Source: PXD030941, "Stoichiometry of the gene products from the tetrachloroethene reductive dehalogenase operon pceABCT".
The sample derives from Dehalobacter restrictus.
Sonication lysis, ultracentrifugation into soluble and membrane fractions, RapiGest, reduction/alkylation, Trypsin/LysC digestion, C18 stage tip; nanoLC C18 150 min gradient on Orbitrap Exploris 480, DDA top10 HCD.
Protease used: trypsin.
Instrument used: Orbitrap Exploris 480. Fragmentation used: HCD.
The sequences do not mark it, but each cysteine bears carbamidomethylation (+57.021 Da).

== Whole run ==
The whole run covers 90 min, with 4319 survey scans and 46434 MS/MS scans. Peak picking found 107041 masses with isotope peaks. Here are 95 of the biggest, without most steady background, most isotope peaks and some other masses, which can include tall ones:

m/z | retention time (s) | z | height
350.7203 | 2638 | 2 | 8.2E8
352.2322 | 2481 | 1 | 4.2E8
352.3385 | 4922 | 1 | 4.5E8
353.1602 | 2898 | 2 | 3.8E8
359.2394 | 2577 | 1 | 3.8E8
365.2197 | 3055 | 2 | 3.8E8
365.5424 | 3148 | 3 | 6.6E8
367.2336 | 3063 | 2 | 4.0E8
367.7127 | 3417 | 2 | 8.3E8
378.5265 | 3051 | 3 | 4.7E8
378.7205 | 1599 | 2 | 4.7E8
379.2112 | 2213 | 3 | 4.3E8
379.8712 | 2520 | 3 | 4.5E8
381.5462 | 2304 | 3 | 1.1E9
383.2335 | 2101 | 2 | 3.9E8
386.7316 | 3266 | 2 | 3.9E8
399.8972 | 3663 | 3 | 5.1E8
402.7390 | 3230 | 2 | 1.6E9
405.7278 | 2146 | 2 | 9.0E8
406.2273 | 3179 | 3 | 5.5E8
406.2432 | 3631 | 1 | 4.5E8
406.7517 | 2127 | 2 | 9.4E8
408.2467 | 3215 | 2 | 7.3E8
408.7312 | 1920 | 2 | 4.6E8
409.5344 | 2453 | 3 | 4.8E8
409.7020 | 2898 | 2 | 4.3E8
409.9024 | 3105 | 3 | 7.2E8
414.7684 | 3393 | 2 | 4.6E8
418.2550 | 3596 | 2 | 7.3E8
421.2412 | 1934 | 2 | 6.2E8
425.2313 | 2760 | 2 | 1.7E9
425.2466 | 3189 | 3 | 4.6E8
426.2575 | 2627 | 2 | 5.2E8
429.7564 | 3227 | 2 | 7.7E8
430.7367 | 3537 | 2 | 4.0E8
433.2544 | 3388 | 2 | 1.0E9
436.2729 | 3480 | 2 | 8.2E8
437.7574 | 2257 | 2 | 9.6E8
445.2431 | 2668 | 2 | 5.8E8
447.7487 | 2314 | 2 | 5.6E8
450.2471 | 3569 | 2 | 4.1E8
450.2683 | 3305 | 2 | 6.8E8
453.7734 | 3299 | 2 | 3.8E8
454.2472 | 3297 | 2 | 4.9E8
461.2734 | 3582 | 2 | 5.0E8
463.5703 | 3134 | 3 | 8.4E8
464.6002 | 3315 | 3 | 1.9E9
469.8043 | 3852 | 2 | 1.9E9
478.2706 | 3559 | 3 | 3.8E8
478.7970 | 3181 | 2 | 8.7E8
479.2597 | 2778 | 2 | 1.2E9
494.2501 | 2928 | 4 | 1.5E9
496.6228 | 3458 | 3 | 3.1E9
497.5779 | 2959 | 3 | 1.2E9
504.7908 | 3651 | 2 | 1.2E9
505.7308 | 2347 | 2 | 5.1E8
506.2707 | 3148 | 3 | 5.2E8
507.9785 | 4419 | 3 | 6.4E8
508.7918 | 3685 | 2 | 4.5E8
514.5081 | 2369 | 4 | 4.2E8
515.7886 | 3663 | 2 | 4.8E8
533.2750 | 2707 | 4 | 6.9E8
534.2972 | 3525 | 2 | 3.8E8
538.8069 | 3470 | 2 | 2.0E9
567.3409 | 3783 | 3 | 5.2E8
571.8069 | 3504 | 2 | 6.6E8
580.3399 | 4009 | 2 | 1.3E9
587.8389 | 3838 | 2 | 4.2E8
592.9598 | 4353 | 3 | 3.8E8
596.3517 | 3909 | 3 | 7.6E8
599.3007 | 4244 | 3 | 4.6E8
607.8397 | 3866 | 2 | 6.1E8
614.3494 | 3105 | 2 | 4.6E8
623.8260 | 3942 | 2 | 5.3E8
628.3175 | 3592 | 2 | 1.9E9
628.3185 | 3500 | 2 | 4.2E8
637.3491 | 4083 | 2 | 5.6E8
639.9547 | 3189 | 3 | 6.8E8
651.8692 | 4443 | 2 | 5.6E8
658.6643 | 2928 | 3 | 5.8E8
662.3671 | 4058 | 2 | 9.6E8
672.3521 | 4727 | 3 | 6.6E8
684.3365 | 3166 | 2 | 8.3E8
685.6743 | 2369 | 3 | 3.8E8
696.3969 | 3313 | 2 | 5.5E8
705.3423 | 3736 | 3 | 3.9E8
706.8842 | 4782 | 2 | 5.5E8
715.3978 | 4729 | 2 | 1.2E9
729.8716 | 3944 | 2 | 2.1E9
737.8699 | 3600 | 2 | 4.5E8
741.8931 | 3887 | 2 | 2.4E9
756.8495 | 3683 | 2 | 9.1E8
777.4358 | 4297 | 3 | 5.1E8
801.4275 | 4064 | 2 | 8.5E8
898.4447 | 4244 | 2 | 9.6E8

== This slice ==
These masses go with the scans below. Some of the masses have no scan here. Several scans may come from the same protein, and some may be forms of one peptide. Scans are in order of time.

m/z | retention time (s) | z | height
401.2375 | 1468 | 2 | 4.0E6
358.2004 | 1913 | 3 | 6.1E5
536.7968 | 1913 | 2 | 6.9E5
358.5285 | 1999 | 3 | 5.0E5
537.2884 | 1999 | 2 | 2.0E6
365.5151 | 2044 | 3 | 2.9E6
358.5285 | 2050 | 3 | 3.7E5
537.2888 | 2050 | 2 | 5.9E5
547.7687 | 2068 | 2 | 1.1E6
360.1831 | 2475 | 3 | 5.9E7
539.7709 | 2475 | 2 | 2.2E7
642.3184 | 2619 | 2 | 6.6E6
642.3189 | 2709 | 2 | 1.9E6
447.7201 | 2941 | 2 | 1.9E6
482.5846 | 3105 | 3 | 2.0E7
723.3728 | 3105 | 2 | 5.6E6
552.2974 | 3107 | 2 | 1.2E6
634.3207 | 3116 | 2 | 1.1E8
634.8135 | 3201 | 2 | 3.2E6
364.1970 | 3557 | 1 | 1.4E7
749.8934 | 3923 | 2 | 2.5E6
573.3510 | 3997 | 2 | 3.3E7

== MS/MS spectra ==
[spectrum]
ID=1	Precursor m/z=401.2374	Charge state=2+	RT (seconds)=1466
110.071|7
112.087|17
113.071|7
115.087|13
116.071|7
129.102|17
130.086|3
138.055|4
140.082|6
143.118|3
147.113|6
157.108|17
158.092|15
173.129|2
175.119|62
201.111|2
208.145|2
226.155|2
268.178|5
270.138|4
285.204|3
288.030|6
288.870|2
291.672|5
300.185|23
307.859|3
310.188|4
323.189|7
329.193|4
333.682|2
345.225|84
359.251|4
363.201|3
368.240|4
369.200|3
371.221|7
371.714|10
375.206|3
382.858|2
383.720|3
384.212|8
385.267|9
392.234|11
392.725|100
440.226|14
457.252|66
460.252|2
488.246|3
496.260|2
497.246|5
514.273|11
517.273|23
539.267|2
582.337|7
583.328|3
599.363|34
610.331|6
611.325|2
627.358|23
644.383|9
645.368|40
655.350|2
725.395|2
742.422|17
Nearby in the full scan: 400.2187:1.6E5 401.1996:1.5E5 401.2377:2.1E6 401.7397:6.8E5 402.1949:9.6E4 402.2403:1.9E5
Peak labels: prec-17(2+) at 392.725 | y3 at 345.225 | b4 at 457.252 | y1 at 175.119 | y6 at 645.368 | a6 at 599.363 | y5 at 517.273 | b6 at 627.358 | y1-18 at 157.108 | imm(R-17) at 112.087 | y1-17 at 158.092 | b4-17 at 440.226 | b5 at 514.273 | prec-18(2+) at 392.234 | y6(2+) at 323.189 | b6-17 at 610.331 | b5-17 at 497.246 | b2-17 at 268.178 | b2 at 285.204 | b5-18 at 496.260 | y4 at 460.252
First choice: RKGDGLR
How sure: near certain
From: Large ribosomal subunit protein bL19 (rplS, A0A857DIZ9)

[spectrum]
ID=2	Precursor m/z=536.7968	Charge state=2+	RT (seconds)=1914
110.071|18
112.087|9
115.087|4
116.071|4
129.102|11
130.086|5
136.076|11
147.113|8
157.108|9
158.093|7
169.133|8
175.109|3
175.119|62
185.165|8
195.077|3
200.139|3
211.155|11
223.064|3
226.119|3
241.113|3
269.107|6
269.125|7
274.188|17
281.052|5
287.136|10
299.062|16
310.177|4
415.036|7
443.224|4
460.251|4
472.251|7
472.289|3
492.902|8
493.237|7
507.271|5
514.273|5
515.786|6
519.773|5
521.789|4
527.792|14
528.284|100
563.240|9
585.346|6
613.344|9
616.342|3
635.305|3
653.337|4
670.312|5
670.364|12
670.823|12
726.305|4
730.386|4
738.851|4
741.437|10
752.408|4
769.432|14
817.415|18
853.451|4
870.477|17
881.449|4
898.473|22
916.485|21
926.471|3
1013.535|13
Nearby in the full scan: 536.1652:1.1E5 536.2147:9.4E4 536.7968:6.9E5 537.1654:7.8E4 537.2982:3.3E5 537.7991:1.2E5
Peak labels: prec-17(2+) at 528.284 | y1 at 175.119 | b9 at 898.473 | y9 at 916.485 | y8 at 817.415 | a9 at 870.477 | b8 at 769.432 | prec-18(2+) at 527.792 | b7 at 670.364 | a8 at 741.437 | y2-17 at 287.136 | b6 at 613.344 | y1-18 at 157.108 | imm(R-17) at 112.087 | y1-17 at 158.093 | a6 at 585.346 | b5 at 514.273 | b7-17 at 653.337 | y4 at 460.251 | y7 at 730.386 | y4-17 at 443.224 | b9-17 at 881.449 | b8-17 at 752.408 | y6 at 616.342
First choice: RVSNGVGVER
How sure: near certain
From: Large ribosomal subunit protein bL19 (rplS, A0A857DIZ9)

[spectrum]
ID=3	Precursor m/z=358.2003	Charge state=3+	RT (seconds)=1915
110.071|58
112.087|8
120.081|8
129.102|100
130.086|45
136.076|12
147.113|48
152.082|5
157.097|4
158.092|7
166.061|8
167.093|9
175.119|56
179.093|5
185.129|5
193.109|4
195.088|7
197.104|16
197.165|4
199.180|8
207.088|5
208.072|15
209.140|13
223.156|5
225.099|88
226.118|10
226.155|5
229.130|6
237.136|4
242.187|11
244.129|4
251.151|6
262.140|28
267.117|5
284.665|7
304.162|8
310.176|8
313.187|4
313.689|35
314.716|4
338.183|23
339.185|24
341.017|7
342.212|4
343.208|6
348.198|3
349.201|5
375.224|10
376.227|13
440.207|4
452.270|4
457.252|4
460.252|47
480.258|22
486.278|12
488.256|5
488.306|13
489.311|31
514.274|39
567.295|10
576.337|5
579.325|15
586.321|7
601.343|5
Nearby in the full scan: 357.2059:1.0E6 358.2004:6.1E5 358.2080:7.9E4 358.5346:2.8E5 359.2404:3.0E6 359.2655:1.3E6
The same neutral mass as scan 2, at another charge and at about the same time. The peaks in common include that scan's b5, y1 and y4.
Peak labels: y1 at 175.119 | y4 at 460.252 | b5 at 514.274 | a5 at 486.278 | b2-17(2+) at 120.081 | y2 at 304.162 | imm(R-17) at 112.087 | y1-17 at 158.092 | b4(2+) at 229.130 | b3 at 343.208 | b4 at 457.252
First choice: RVSNGVGVER
How sure: near certain
From: Large ribosomal subunit protein bL19 (rplS, A0A857DIZ9)

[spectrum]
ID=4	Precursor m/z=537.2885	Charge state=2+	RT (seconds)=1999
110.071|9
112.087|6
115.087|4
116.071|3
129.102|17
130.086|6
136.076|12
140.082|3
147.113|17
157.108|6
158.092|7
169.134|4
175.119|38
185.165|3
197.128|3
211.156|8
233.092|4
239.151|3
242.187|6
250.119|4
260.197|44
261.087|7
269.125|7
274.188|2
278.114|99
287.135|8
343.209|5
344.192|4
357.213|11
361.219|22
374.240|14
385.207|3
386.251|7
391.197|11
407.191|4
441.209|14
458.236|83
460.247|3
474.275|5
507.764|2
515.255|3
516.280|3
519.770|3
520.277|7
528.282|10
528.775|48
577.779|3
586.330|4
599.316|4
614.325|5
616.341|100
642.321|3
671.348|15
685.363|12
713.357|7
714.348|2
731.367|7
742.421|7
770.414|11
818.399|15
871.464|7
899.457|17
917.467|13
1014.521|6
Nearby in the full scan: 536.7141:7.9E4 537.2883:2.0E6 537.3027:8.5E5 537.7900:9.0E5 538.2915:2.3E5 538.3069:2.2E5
Against scan 3, the neutral mass is about 0.98 Da heavier. Recurring here: that scan's b3, y1 and y4. Moved by the same mass: scan 3's b4 to 458.236, b5 to 515.255.
Peak labels: y6 at 616.341 | b4 at 458.236 | prec-17(2+) at 528.775 | y1 at 175.119 | b9 at 899.457 | b7 at 671.348 | y8 at 818.399 | b4-17 at 441.209 | y9 at 917.467 | b8 at 770.414 | prec-18(2+) at 528.282 | y2-17 at 287.135 | a8 at 742.421 | y7 at 731.367 | y7-18 at 713.357 | a9 at 871.464 | y1-17 at 158.092 | y1-18 at 157.108 | imm(R-17) at 112.087 | b3 at 343.209 | b6 at 614.325 | y6-17 at 599.316 | a6 at 586.330 | b5 at 515.255 | internal VGVE at 385.207 | y4 at 460.247 | b2-17 at 239.151
First choice: RVSN[+0.9840]GVGVER
How sure: near certain
From: Large ribosomal subunit protein bL19 (rplS, A0A857DIZ9)

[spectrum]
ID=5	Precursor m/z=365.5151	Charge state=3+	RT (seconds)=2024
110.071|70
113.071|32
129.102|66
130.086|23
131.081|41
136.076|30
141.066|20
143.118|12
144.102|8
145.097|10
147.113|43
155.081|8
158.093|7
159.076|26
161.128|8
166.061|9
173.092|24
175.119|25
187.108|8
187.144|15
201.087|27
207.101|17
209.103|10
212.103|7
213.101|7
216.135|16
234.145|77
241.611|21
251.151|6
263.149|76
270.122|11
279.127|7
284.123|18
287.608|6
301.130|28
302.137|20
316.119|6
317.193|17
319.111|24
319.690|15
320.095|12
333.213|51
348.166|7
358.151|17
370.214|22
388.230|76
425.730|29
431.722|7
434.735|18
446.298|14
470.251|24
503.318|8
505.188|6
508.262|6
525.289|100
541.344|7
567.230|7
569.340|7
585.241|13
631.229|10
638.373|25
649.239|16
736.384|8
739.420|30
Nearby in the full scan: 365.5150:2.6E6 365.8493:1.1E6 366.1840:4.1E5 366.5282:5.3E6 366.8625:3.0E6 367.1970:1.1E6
Peak labels: y2 at 234.145 | imm(H) at 110.071 | y1-18 at 129.102 | y3 at 333.213 | y1 at 147.113 | imm(Y) at 136.076 | b2 at 301.130 | y1-17 at 130.086 | b3 at 358.151 | b6 at 649.239 | y2-18 at 216.135 | y4 at 446.298 | b6-64 at 585.241 | b6-18 at 631.229 | y5 at 503.318 | b4 at 505.188 | b5-18(2+) at 287.608 | b6-18(2+) at 316.119
First choice: YHGM[+15.9949]SGIVSK
How sure: near certain

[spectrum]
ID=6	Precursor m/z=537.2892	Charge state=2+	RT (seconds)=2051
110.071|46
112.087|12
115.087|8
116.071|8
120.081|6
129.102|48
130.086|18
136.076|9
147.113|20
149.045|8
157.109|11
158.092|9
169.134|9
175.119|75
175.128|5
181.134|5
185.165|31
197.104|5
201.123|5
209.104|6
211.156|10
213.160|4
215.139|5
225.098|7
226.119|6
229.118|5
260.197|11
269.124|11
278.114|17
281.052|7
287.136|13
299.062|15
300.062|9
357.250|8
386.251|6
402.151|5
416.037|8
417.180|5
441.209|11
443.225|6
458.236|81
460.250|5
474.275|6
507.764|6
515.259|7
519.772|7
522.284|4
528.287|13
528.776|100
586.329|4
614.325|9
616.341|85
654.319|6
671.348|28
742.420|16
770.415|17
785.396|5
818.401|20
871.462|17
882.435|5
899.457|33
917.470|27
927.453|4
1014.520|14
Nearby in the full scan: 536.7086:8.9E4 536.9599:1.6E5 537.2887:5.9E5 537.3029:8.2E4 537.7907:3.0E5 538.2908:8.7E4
Same precursor as scan 4. Shared peaks include that scan's b7, b8, b9, y1, y4, y6, y8 and y9.
Peak labels: prec-17(2+) at 528.776 | y6 at 616.341 | b4 at 458.236 | y1 at 175.119 | b9 at 899.457 | b7 at 671.348 | y9 at 917.470 | y8 at 818.401 | b8 at 770.415 | a9 at 871.462 | a8 at 742.420 | prec-18(2+) at 528.287 | y2-17 at 287.136 | imm(R-17) at 112.087 | b4-17 at 441.209 | y1-18 at 157.109 | b6 at 614.325 | y1-17 at 158.092 | b5 at 515.259 | b7-17 at 654.319 | y4-17 at 443.225 | internal VE-28 at 201.123 | internal VE at 229.118 | y4 at 460.250 | b9-17 at 882.435 | a6 at 586.329
First choice: RVSN[+0.9840]GVGVER
How sure: near certain
From: Large ribosomal subunit protein bL19 (rplS, A0A857DIZ9)

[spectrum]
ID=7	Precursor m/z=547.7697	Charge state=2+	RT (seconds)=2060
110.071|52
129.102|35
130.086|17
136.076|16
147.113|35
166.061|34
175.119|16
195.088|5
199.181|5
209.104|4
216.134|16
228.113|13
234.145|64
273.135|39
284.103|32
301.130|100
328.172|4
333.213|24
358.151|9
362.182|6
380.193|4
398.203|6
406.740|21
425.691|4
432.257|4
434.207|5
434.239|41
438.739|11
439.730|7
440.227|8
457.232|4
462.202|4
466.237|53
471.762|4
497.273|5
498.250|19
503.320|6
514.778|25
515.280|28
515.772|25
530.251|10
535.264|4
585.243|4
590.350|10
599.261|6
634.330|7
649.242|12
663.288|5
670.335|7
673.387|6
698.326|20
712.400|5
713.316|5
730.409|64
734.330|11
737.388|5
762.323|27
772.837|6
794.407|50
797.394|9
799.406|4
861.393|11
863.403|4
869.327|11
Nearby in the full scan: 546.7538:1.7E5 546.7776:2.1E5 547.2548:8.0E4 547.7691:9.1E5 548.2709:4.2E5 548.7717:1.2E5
The same neutral mass as scan 5, in a different charge state. The peaks in common include scan 5's b2, b3, b6, y1, y2, y3 and y5.
Peak labels: b2 at 301.130 | y2 at 234.145 | y8-64 at 730.409 | y9(2+) at 466.237 | imm(H) at 110.071 | y8 at 794.407 | y9-64(2+) at 434.239 | a2 at 273.135 | y1-18 at 129.102 | y1 at 147.113 | b7 at 762.323 | prec-64(2+) at 515.772 | y3 at 333.213 | b7-64 at 698.326 | y1-17 at 130.086 | y2-18 at 216.134 | imm(Y) at 136.076 | b6 at 649.242 | b8 at 861.393 | a7 at 734.330 | y6 at 590.350 | b3 at 358.151 | b8-64 at 797.394 | y5 at 503.320 | y7-64 at 673.387 | internal HG at 195.088 | y7 at 737.388 | b6-64 at 585.243 | y9-18(2+) at 457.232
First choice: YHGM[+15.9949]SGIVSK
How sure: near certain

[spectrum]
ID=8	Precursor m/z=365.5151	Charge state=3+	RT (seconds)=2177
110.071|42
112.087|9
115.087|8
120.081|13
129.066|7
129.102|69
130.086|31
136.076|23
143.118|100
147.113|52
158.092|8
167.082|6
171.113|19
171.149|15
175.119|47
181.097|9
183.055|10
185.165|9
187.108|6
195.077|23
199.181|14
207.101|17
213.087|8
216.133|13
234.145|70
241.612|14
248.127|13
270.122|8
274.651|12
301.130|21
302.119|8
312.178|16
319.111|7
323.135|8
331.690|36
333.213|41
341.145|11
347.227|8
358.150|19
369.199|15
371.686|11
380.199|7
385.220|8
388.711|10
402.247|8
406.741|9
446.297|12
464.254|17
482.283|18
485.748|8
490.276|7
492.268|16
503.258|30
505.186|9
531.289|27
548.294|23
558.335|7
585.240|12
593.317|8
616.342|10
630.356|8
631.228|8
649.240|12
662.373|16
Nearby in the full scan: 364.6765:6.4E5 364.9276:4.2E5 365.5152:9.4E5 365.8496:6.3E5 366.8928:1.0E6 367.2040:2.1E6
The same precursor as scan 5, but 3 min later. The peaks in common include that scan's b2, b3, b4, b6, y1, y2, y3 and y4.
Peak labels: y2 at 234.145 | y1-18 at 129.102 | y1 at 147.113 | imm(H) at 110.071 | y3 at 333.213 | y1-17 at 130.086 | imm(Y) at 136.076 | b2 at 301.130 | b3 at 358.150 | y7(2+) at 369.199 | y2-18 at 216.133 | b6 at 649.240 | y4 at 446.297 | b6-64 at 585.240 | b4 at 505.186 | b6-18 at 631.228
First choice: YHGM[+15.9949]SGIVSK
How sure: near certain

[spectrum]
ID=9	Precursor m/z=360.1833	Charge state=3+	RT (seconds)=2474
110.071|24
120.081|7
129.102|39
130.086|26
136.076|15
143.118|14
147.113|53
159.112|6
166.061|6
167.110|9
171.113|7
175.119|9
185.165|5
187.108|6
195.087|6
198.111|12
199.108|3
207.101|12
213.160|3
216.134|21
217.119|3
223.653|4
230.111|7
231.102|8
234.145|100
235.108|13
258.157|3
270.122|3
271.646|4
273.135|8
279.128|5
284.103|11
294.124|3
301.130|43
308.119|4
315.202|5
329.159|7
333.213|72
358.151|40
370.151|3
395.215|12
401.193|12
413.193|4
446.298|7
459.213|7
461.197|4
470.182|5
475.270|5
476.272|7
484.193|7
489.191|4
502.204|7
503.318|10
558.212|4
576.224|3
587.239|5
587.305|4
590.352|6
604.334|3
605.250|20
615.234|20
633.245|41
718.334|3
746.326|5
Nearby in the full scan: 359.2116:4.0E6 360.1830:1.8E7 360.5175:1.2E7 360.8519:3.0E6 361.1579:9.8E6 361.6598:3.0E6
Against scan 5, the neutral mass is about 16.00 Da lighter. Recurring here: that scan's b2, b3, y1, y2, y3, y4 and y5. Moved by the same mass: scan 5's b4 to 489.191, b6 to 633.245.
Peak labels: y2 at 234.145 | y3 at 333.213 | y1 at 147.113 | b2 at 301.130 | b6 at 633.245 | b3 at 358.151 | y1-18 at 129.102 | y1-17 at 130.086 | imm(H) at 110.071 | y2-18 at 216.134 | b6-18 at 615.234 | a6 at 605.250 | imm(Y) at 136.076 | internal GI-28 at 143.118 | y5 at 503.318 | y3(2+) at 167.110 | a2 at 273.135 | y4 at 446.298 | internal GI at 171.113 | internal HG at 195.087 | internal VS at 187.108 | internal VS-28 at 159.112 | y6 at 590.352 | b7 at 746.326 | y3-18 at 315.202 | internal IV-28 at 185.165 | b4 at 489.191 | b6-18(2+) at 308.119 | a4 at 461.197 | b5-18 at 558.212 | y4(2+) at 223.653 | y2-17 at 217.119 | a7 at 718.334 | b5 at 576.224 | internal IV at 213.160
First choice: YHGMSGIVSK
How sure: near certain

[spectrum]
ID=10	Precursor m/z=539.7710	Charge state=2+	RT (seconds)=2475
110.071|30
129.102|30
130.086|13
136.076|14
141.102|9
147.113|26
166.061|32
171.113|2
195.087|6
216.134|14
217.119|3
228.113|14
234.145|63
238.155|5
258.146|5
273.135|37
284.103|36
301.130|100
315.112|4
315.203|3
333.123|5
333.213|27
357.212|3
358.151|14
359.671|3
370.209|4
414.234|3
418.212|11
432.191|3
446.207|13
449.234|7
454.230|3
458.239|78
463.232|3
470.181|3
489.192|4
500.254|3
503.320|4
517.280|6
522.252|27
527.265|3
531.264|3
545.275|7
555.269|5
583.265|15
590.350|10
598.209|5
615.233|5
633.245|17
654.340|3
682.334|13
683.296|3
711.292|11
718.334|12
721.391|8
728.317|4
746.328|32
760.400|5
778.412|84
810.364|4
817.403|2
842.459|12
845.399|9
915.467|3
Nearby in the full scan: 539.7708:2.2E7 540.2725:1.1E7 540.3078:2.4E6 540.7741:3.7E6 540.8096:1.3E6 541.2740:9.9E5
Same neutral mass as scan 9, in a different charge state and at about the same time. Shared peaks include that scan's b4, b6, b7, y1, y2, y3, y5 and y6.
Peak labels: b2 at 301.130 | y8 at 778.412 | y9(2+) at 458.239 | y2 at 234.145 | a2 at 273.135 | b7 at 746.328 | imm(H) at 110.071 | y1-18 at 129.102 | y3 at 333.213 | y1 at 147.113 | b6 at 633.245 | imm(Y) at 136.076 | b3 at 358.151 | y2-18 at 216.134 | y1-17 at 130.086 | a7 at 718.334 | y6 at 590.350 | b8 at 845.399 | y7 at 721.391 | y9-18(2+) at 449.234 | internal HG at 195.087 | internal GMSG at 333.123 | b6-18 at 615.233 | internal SGI at 258.146 | y8-18 at 760.400 | y5 at 503.320 | b7-18 at 728.317 | b4 at 489.192 | y9 at 915.467 | internal SGIV at 357.212 | y2-17 at 217.119 | y3-18 at 315.203 | internal GI at 171.113 | a8 at 817.403
First choice: YHGMSGIVSK
How sure: near certain

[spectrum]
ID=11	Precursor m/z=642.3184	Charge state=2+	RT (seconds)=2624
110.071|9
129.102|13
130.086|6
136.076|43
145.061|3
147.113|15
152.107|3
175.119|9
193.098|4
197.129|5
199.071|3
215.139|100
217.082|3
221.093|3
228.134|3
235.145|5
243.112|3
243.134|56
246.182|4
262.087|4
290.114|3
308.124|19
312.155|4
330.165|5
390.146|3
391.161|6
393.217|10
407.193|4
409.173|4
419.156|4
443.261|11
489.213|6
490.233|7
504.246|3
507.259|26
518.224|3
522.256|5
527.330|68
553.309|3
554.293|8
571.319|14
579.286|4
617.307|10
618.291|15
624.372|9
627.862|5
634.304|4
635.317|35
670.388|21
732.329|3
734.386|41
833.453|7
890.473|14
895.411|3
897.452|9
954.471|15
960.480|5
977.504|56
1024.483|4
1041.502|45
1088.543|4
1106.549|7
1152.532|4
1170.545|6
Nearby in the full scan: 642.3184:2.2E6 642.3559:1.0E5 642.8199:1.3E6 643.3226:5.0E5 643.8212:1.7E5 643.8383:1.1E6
Peak labels: a2 at 215.139 | b2 at 243.134 | y9-64 at 977.504 | y9 at 1041.502 | imm(Y) at 136.076 | y6 at 734.386 | y5 at 635.317 | y4 at 507.259 | y6-64 at 670.388 | internal SGY at 308.124 | y8 at 954.471 | y1 at 147.113 | y5-17 at 618.291 | y8-64 at 890.473 | y5-64 at 571.319 | y1-18 at 129.102 | y4-64 at 443.261 | y3 at 393.217 | y7 at 897.452 | y10-64 at 1106.549 | y4-17 at 490.233 | y7-64 at 833.453 | y10 at 1170.545 | internal VQNM[+15.9949] at 489.213 | y1-17 at 130.086 | b3 at 330.165 | internal SGYV at 407.193 | b3-18 at 312.155 | y2 at 246.182 | y10-18 at 1152.532 | internal GY-28 at 193.098 | internal NM[+15.9949] at 262.087 | y9-17 at 1024.483 | internal SGY-18 at 290.114 | internal ES at 217.082 | internal VQ at 228.134 | internal GY at 221.093 | internal QNM[+15.9949] at 390.146 | internal ES-18 at 199.071 | internal SG at 145.061
First choice: LESGYVQNM[+15.9949]VK
How sure: near certain

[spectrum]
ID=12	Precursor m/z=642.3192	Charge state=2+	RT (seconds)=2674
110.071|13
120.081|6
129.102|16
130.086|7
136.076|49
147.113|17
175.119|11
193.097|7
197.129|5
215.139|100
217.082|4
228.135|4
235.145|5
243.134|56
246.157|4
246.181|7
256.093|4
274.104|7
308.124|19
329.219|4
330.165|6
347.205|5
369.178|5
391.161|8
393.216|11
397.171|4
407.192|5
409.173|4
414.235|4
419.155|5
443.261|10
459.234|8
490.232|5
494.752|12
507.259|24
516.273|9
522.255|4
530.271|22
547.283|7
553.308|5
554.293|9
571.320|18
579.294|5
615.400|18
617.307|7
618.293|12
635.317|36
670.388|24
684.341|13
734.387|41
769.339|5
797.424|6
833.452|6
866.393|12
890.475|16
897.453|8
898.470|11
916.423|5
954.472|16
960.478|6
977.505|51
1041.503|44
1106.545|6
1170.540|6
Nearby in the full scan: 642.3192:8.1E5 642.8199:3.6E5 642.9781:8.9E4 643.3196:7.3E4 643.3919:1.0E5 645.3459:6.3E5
Same precursor as scan 11. The peaks in common include that scan's y3, y4, y5, y6, y7, y8, y9 and y10.
Peak labels: a2 at 215.139 | b2 at 243.134 | y9-64 at 977.505 | imm(Y) at 136.076 | y9 at 1041.503 | y6 at 734.387 | y5 at 635.317 | y4 at 507.259 | y6-64 at 670.388 | internal SGY at 308.124 | y5-64 at 571.320 | y1 at 147.113 | y8 at 954.472 | y8-64 at 890.475 | y1-18 at 129.102 | y5-17 at 618.293 | y3 at 393.216 | y4-64 at 443.261 | y7 at 897.453 | y1-17 at 130.086 | internal ESG at 274.104 | y2 at 246.181 | b3 at 330.165 | y10-64 at 1106.545 | y7-64 at 833.452 | y10 at 1170.540 | internal SGYV at 407.192 | b4-18 at 369.178 | y4-17 at 490.232 | internal ESG-18 at 256.093 | y3-64 at 329.219 | internal ES at 217.082 | internal VQ at 228.135
First choice: LESGYVQNM[+15.9949]VK
How sure: near certain

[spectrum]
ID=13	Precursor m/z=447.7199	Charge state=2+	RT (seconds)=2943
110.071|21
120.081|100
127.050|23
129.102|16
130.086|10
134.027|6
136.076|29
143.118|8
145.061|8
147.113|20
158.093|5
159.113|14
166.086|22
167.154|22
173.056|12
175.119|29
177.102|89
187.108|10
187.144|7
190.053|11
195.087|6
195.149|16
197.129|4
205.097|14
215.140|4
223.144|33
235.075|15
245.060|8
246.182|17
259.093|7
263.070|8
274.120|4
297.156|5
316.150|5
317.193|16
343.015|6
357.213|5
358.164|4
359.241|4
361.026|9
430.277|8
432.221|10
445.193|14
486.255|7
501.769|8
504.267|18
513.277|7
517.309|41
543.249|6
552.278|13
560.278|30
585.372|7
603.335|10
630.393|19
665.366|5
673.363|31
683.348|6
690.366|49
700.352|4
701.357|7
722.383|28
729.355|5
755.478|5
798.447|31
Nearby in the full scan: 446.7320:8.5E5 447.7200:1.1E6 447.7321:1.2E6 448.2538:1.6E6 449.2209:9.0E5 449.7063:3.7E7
Peak labels: imm(F) at 120.081 | y6 at 722.383 | y1 at 166.086 | y4 at 552.278 | b2 at 173.056 | a2 at 145.061 | a7 at 701.357 | b7 at 729.355 | y5 at 665.366
First choice: GDGLRETF
How sure: toss-up
From: Large ribosomal subunit protein bL19 (rplS, A0A857DIZ9), if the peptide is right

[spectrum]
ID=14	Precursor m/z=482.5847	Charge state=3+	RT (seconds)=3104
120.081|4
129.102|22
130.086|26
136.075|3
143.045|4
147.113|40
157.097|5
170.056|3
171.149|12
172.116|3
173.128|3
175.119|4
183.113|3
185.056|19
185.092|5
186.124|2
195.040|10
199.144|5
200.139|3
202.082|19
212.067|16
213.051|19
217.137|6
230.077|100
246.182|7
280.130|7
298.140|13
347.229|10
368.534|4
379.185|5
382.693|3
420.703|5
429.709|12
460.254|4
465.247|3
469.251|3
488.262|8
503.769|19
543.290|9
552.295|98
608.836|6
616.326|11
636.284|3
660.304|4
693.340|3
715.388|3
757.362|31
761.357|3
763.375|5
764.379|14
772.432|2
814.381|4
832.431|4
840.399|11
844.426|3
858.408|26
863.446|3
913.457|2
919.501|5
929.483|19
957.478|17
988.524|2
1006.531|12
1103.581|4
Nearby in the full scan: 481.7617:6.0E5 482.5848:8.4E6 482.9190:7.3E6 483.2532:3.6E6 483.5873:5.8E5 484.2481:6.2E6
Peak labels: b2 at 230.077 | y10(2+) at 552.295 | y1 at 147.113 | y1-17 at 130.086 | y1-18 at 129.102 | a2 at 202.082 | y9(2+) at 503.769 | b2-17 at 213.051 | b2-18 at 212.067 | y9 at 1006.531 | y6 at 616.326 | y3 at 347.229 | y10-18(2+) at 543.290 | internal PSFR at 488.262 | y2 at 246.182 | y11(2+) at 608.836 | internal PS at 185.092 | y8 at 919.501 | internal PS-28 at 157.097 | y8(2+) at 460.254 | y10(3+) at 368.534 | y10 at 1103.581 | imm(F) at 120.081 | y9-18 at 988.524 | y7 at 772.432
First choice: DNIPSFRPGDTVK
How sure: near certain
From: Large ribosomal subunit protein bL19 (rplS, A0A857DIZ9)

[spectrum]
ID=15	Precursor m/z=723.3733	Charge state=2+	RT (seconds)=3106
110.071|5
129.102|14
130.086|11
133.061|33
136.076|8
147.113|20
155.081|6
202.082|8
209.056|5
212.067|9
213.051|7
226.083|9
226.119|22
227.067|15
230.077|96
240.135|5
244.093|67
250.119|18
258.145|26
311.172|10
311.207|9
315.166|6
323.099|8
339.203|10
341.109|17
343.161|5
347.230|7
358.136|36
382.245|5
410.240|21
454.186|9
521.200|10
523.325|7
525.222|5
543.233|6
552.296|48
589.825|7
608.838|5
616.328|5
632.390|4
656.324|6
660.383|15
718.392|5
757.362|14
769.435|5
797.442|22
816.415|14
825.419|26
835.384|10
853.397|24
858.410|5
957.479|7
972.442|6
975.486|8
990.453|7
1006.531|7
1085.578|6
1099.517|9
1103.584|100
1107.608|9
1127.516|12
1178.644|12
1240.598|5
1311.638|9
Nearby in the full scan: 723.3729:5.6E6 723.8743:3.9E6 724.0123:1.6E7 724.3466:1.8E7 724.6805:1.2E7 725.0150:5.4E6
The same neutral mass as scan 14, at another charge and at about the same time. The peaks in common include scan 14's b2, y1, y3, y6, y9, y10, y10(2+) and y11(2+).
Peak labels: y10 at 1103.584 | b2 at 230.077 | y10(2+) at 552.296 | y1 at 147.113 | y1-18 at 129.102 | y1-17 at 130.086 | b2-18 at 212.067 | b10 at 1099.517 | a2 at 202.082 | y9 at 1006.531 | y3 at 347.230 | b2-17 at 213.051 | y10-18 at 1085.578 | a3 at 315.166 | y6 at 616.328 | b3 at 343.161 | y11(2+) at 608.838
First choice: DNIPSFRPGDTVK
How sure: near certain
From: Large ribosomal subunit protein bL19 (rplS, A0A857DIZ9)

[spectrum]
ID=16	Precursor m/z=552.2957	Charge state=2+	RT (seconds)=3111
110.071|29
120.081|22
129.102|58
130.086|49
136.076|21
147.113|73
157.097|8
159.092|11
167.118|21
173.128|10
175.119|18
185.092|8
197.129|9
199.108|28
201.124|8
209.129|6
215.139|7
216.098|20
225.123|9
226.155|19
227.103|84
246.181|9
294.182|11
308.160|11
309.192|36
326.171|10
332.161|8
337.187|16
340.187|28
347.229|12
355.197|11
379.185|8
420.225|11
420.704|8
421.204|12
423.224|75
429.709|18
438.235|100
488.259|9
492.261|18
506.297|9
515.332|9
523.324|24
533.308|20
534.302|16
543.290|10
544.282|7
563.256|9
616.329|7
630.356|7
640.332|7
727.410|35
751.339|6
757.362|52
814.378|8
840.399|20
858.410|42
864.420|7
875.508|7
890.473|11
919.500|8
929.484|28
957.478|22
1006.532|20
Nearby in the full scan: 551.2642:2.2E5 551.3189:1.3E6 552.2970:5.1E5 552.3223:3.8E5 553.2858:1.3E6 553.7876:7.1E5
Against scan 15, this peptide measures about 342.16 Da lighter. Recurring here: scan 15's y1, y3, y6 and y9. Moved by the same mass: scan 15's b10 to 757.362 (b7 here).
Peak labels: y1 at 147.113 | y1-18 at 129.102 | b7 at 757.362 | y1-17 at 130.086 | b8 at 858.410 | a9 at 929.484 | imm(F) at 120.081 | b9 at 957.478 | b8-18 at 840.399 | y9 at 1006.532 | b8(2+) at 429.709 | y3 at 347.229 | prec-18(2+) at 543.290 | b4 at 488.259 | y2 at 246.181 | a2 at 157.097 | b8-18(2+) at 420.704 | b7(2+) at 379.185 | b2 at 185.092 | y8 at 919.500 | b3 at 332.161 | y6 at 616.329
First choice: PSFRPGDTVK
How sure: near certain
From: Large ribosomal subunit protein bL19 (rplS, A0A857DIZ9)

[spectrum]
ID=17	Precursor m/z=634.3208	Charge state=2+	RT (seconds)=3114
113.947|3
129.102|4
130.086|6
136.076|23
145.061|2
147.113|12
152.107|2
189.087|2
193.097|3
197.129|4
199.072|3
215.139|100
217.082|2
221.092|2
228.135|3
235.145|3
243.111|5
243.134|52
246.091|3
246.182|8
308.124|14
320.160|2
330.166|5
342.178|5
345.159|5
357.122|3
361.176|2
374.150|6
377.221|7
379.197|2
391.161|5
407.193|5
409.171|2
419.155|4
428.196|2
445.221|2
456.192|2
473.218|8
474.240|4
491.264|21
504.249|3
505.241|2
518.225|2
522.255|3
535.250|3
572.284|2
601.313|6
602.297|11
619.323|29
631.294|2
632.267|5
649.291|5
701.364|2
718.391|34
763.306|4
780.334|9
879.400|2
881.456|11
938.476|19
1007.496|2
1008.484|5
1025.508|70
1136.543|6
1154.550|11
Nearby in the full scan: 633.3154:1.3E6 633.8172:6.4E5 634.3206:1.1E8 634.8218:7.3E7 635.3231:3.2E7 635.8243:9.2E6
Against scan 11, the neutral mass is about 16.00 Da lighter. Recurring here: that scan's b2, b3, y1 and y2. Shifted by that mass: that scan's y3 to 377.221, y4 to 491.264, y5 to 619.323, y6 to 718.391, y7 to 881.456.
Peak labels: a2 at 215.139 | y9 at 1025.508 | b2 at 243.134 | y6 at 718.391 | y5 at 619.323 | imm(Y) at 136.076 | y4 at 491.264 | y8 at 938.476 | internal SGY at 308.124 | y1 at 147.113 | y7 at 881.456 | y5-17 at 602.297 | y10 at 1154.550 | internal VQNM at 473.218 | y2 at 246.182 | y3 at 377.221 | internal QNM at 374.150 | y1-17 at 130.086 | y10-18 at 1136.543 | internal VQN at 342.178 | y9-17 at 1008.484 | b3 at 330.166 | internal SGYV at 407.193 | internal NMV at 345.159 | y1-18 at 129.102 | y4-17 at 474.240 | internal NM at 246.091 | internal ES-18 at 199.072 | y9-18(2+) at 504.249 | internal GY-28 at 193.097 | internal VQ at 228.135 | y6-17 at 701.364 | internal ES at 217.082 | y9-18 at 1007.496 | internal SG at 145.061 | internal GY at 221.092 | internal YVQN at 505.241 | internal ES-28 at 189.087 | internal GYV at 320.160
First choice: LESGYVQNMVK
How sure: near certain

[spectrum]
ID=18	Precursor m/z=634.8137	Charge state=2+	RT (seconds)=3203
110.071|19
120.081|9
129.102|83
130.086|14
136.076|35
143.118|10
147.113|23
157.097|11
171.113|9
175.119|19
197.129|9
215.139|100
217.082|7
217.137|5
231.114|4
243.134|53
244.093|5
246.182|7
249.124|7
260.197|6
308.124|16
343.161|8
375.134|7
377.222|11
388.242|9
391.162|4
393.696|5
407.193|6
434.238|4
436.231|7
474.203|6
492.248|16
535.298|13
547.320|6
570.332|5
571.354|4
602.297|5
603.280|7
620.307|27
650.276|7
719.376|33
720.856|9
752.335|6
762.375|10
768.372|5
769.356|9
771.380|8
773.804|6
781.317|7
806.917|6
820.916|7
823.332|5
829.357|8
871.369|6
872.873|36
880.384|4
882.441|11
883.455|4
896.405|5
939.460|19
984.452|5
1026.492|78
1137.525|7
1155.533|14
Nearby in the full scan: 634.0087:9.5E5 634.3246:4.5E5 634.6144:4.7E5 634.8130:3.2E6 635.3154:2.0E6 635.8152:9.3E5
Compared with scan 17, the neutral mass is about 0.99 Da heavier. The peaks in common include that scan's b2, y1, y2 and y3. Shifted by that mass: scan 17's y4 to 492.248, y5 to 620.307, y6 to 719.376, y7 to 882.441, y8 to 939.460.
Peak labels: a2 at 215.139 | y1-18 at 129.102 | y9 at 1026.492 | b2 at 243.134 | imm(Y) at 136.076 | y6 at 719.376 | y5 at 620.307 | y1 at 147.113 | y8 at 939.460 | internal SGY at 308.124 | y4 at 492.248 | y1-17 at 130.086 | y10 at 1155.533 | y3 at 377.222 | y7 at 882.441 | internal VQN[+0.9840] at 343.161 | y5-17 at 603.280 | y2 at 246.182 | internal QN[+0.9840]M at 375.134 | internal ES at 217.082 | y10-18 at 1137.525 | internal VQN[+0.9840]M at 474.203 | internal SGYV at 407.193 | internal QN[+0.9840] at 244.093 | internal MV at 231.114
First choice: LESGYVQN[+0.9840]MVK
How sure: near certain

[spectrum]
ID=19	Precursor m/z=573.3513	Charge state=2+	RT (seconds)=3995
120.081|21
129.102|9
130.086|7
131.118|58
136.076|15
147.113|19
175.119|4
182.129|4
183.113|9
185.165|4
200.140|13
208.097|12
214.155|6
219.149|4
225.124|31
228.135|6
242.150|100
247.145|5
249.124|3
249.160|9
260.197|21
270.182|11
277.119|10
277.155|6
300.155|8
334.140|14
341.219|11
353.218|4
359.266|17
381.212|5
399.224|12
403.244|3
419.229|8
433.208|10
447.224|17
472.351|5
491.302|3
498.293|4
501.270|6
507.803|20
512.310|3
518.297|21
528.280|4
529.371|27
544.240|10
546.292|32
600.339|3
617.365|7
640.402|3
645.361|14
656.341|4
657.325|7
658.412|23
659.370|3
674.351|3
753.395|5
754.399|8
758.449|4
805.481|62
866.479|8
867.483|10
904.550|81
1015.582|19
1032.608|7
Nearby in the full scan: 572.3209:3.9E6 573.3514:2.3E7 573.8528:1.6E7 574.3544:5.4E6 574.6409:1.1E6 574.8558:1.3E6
Peak labels: b2 at 242.150 | y8 at 904.550 | y7 at 805.481 | b2-17 at 225.124 | y5 at 529.371 | y6 at 658.412 | y2 at 260.197 | imm(F) at 120.081 | y9-18(2+) at 507.803 | y1 at 147.113 | y9-17 at 1015.582 | y3 at 359.266 | internal FEGL at 447.224 | internal FEG at 334.140 | internal QV-28 at 200.140 | internal EGLV at 399.224 | b3 at 341.219 | internal GLV at 270.182 | internal VFEG at 433.208 | internal FE at 277.119 | y1-18 at 129.102 | internal EGL at 300.155 | b6-17 at 657.325 | y9 at 1032.608 | y1-17 at 130.086 | internal QV at 228.135 | a2 at 214.155 | internal VF at 247.145 | y4 at 472.351 | internal VF-28 at 219.149 | b6-18 at 656.341 | y6-18 at 640.402 | internal FE-28 at 249.124 | y7(2+) at 403.244 | b6 at 674.351
First choice: IQVFEGLVIK
How sure: near certain
From: Large ribosomal subunit protein bL19 (rplS, A0A857DIZ9)

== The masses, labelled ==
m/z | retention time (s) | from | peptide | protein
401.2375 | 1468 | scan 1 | RKGDGLR | rplS
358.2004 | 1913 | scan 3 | RVSNGVGVER | rplS
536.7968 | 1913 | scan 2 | RVSNGVGVER | rplS
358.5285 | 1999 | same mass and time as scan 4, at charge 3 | RVSN[+0.9840]GVGVER | rplS
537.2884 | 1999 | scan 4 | RVSN[+0.9840]GVGVER | rplS
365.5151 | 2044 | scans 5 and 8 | YHGM[+15.9949]SGIVSK | -
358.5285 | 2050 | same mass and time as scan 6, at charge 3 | RVSN[+0.9840]GVGVER | rplS
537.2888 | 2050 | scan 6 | RVSN[+0.9840]GVGVER | rplS
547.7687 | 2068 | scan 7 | YHGM[+15.9949]SGIVSK | -
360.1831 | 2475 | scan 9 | YHGMSGIVSK | -
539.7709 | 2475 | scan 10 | YHGMSGIVSK | -
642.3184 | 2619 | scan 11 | LESGYVQNM[+15.9949]VK | -
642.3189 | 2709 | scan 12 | LESGYVQNM[+15.9949]VK | -
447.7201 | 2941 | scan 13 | GDGLRETF (uncertain) | rplS, if the peptide is right
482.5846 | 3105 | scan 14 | DNIPSFRPGDTVK | rplS
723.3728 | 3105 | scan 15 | DNIPSFRPGDTVK | rplS
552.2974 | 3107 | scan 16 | PSFRPGDTVK | rplS
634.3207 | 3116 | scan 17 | LESGYVQNMVK | -
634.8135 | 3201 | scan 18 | LESGYVQN[+0.9840]MVK | -
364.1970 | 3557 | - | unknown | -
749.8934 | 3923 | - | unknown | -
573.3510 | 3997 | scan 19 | IQVFEGLVIK | rplS

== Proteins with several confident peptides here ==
- Scans 1, 2, 3, 4, 6, 14, 15, 16 and 19: 5 peptides of Large ribosomal subunit protein bL19 (rplS, A0A857DIZ9). These scans cover residues 14-26, 39-55 and 62-71 of its 113 residues. Scan 13 may belong here too.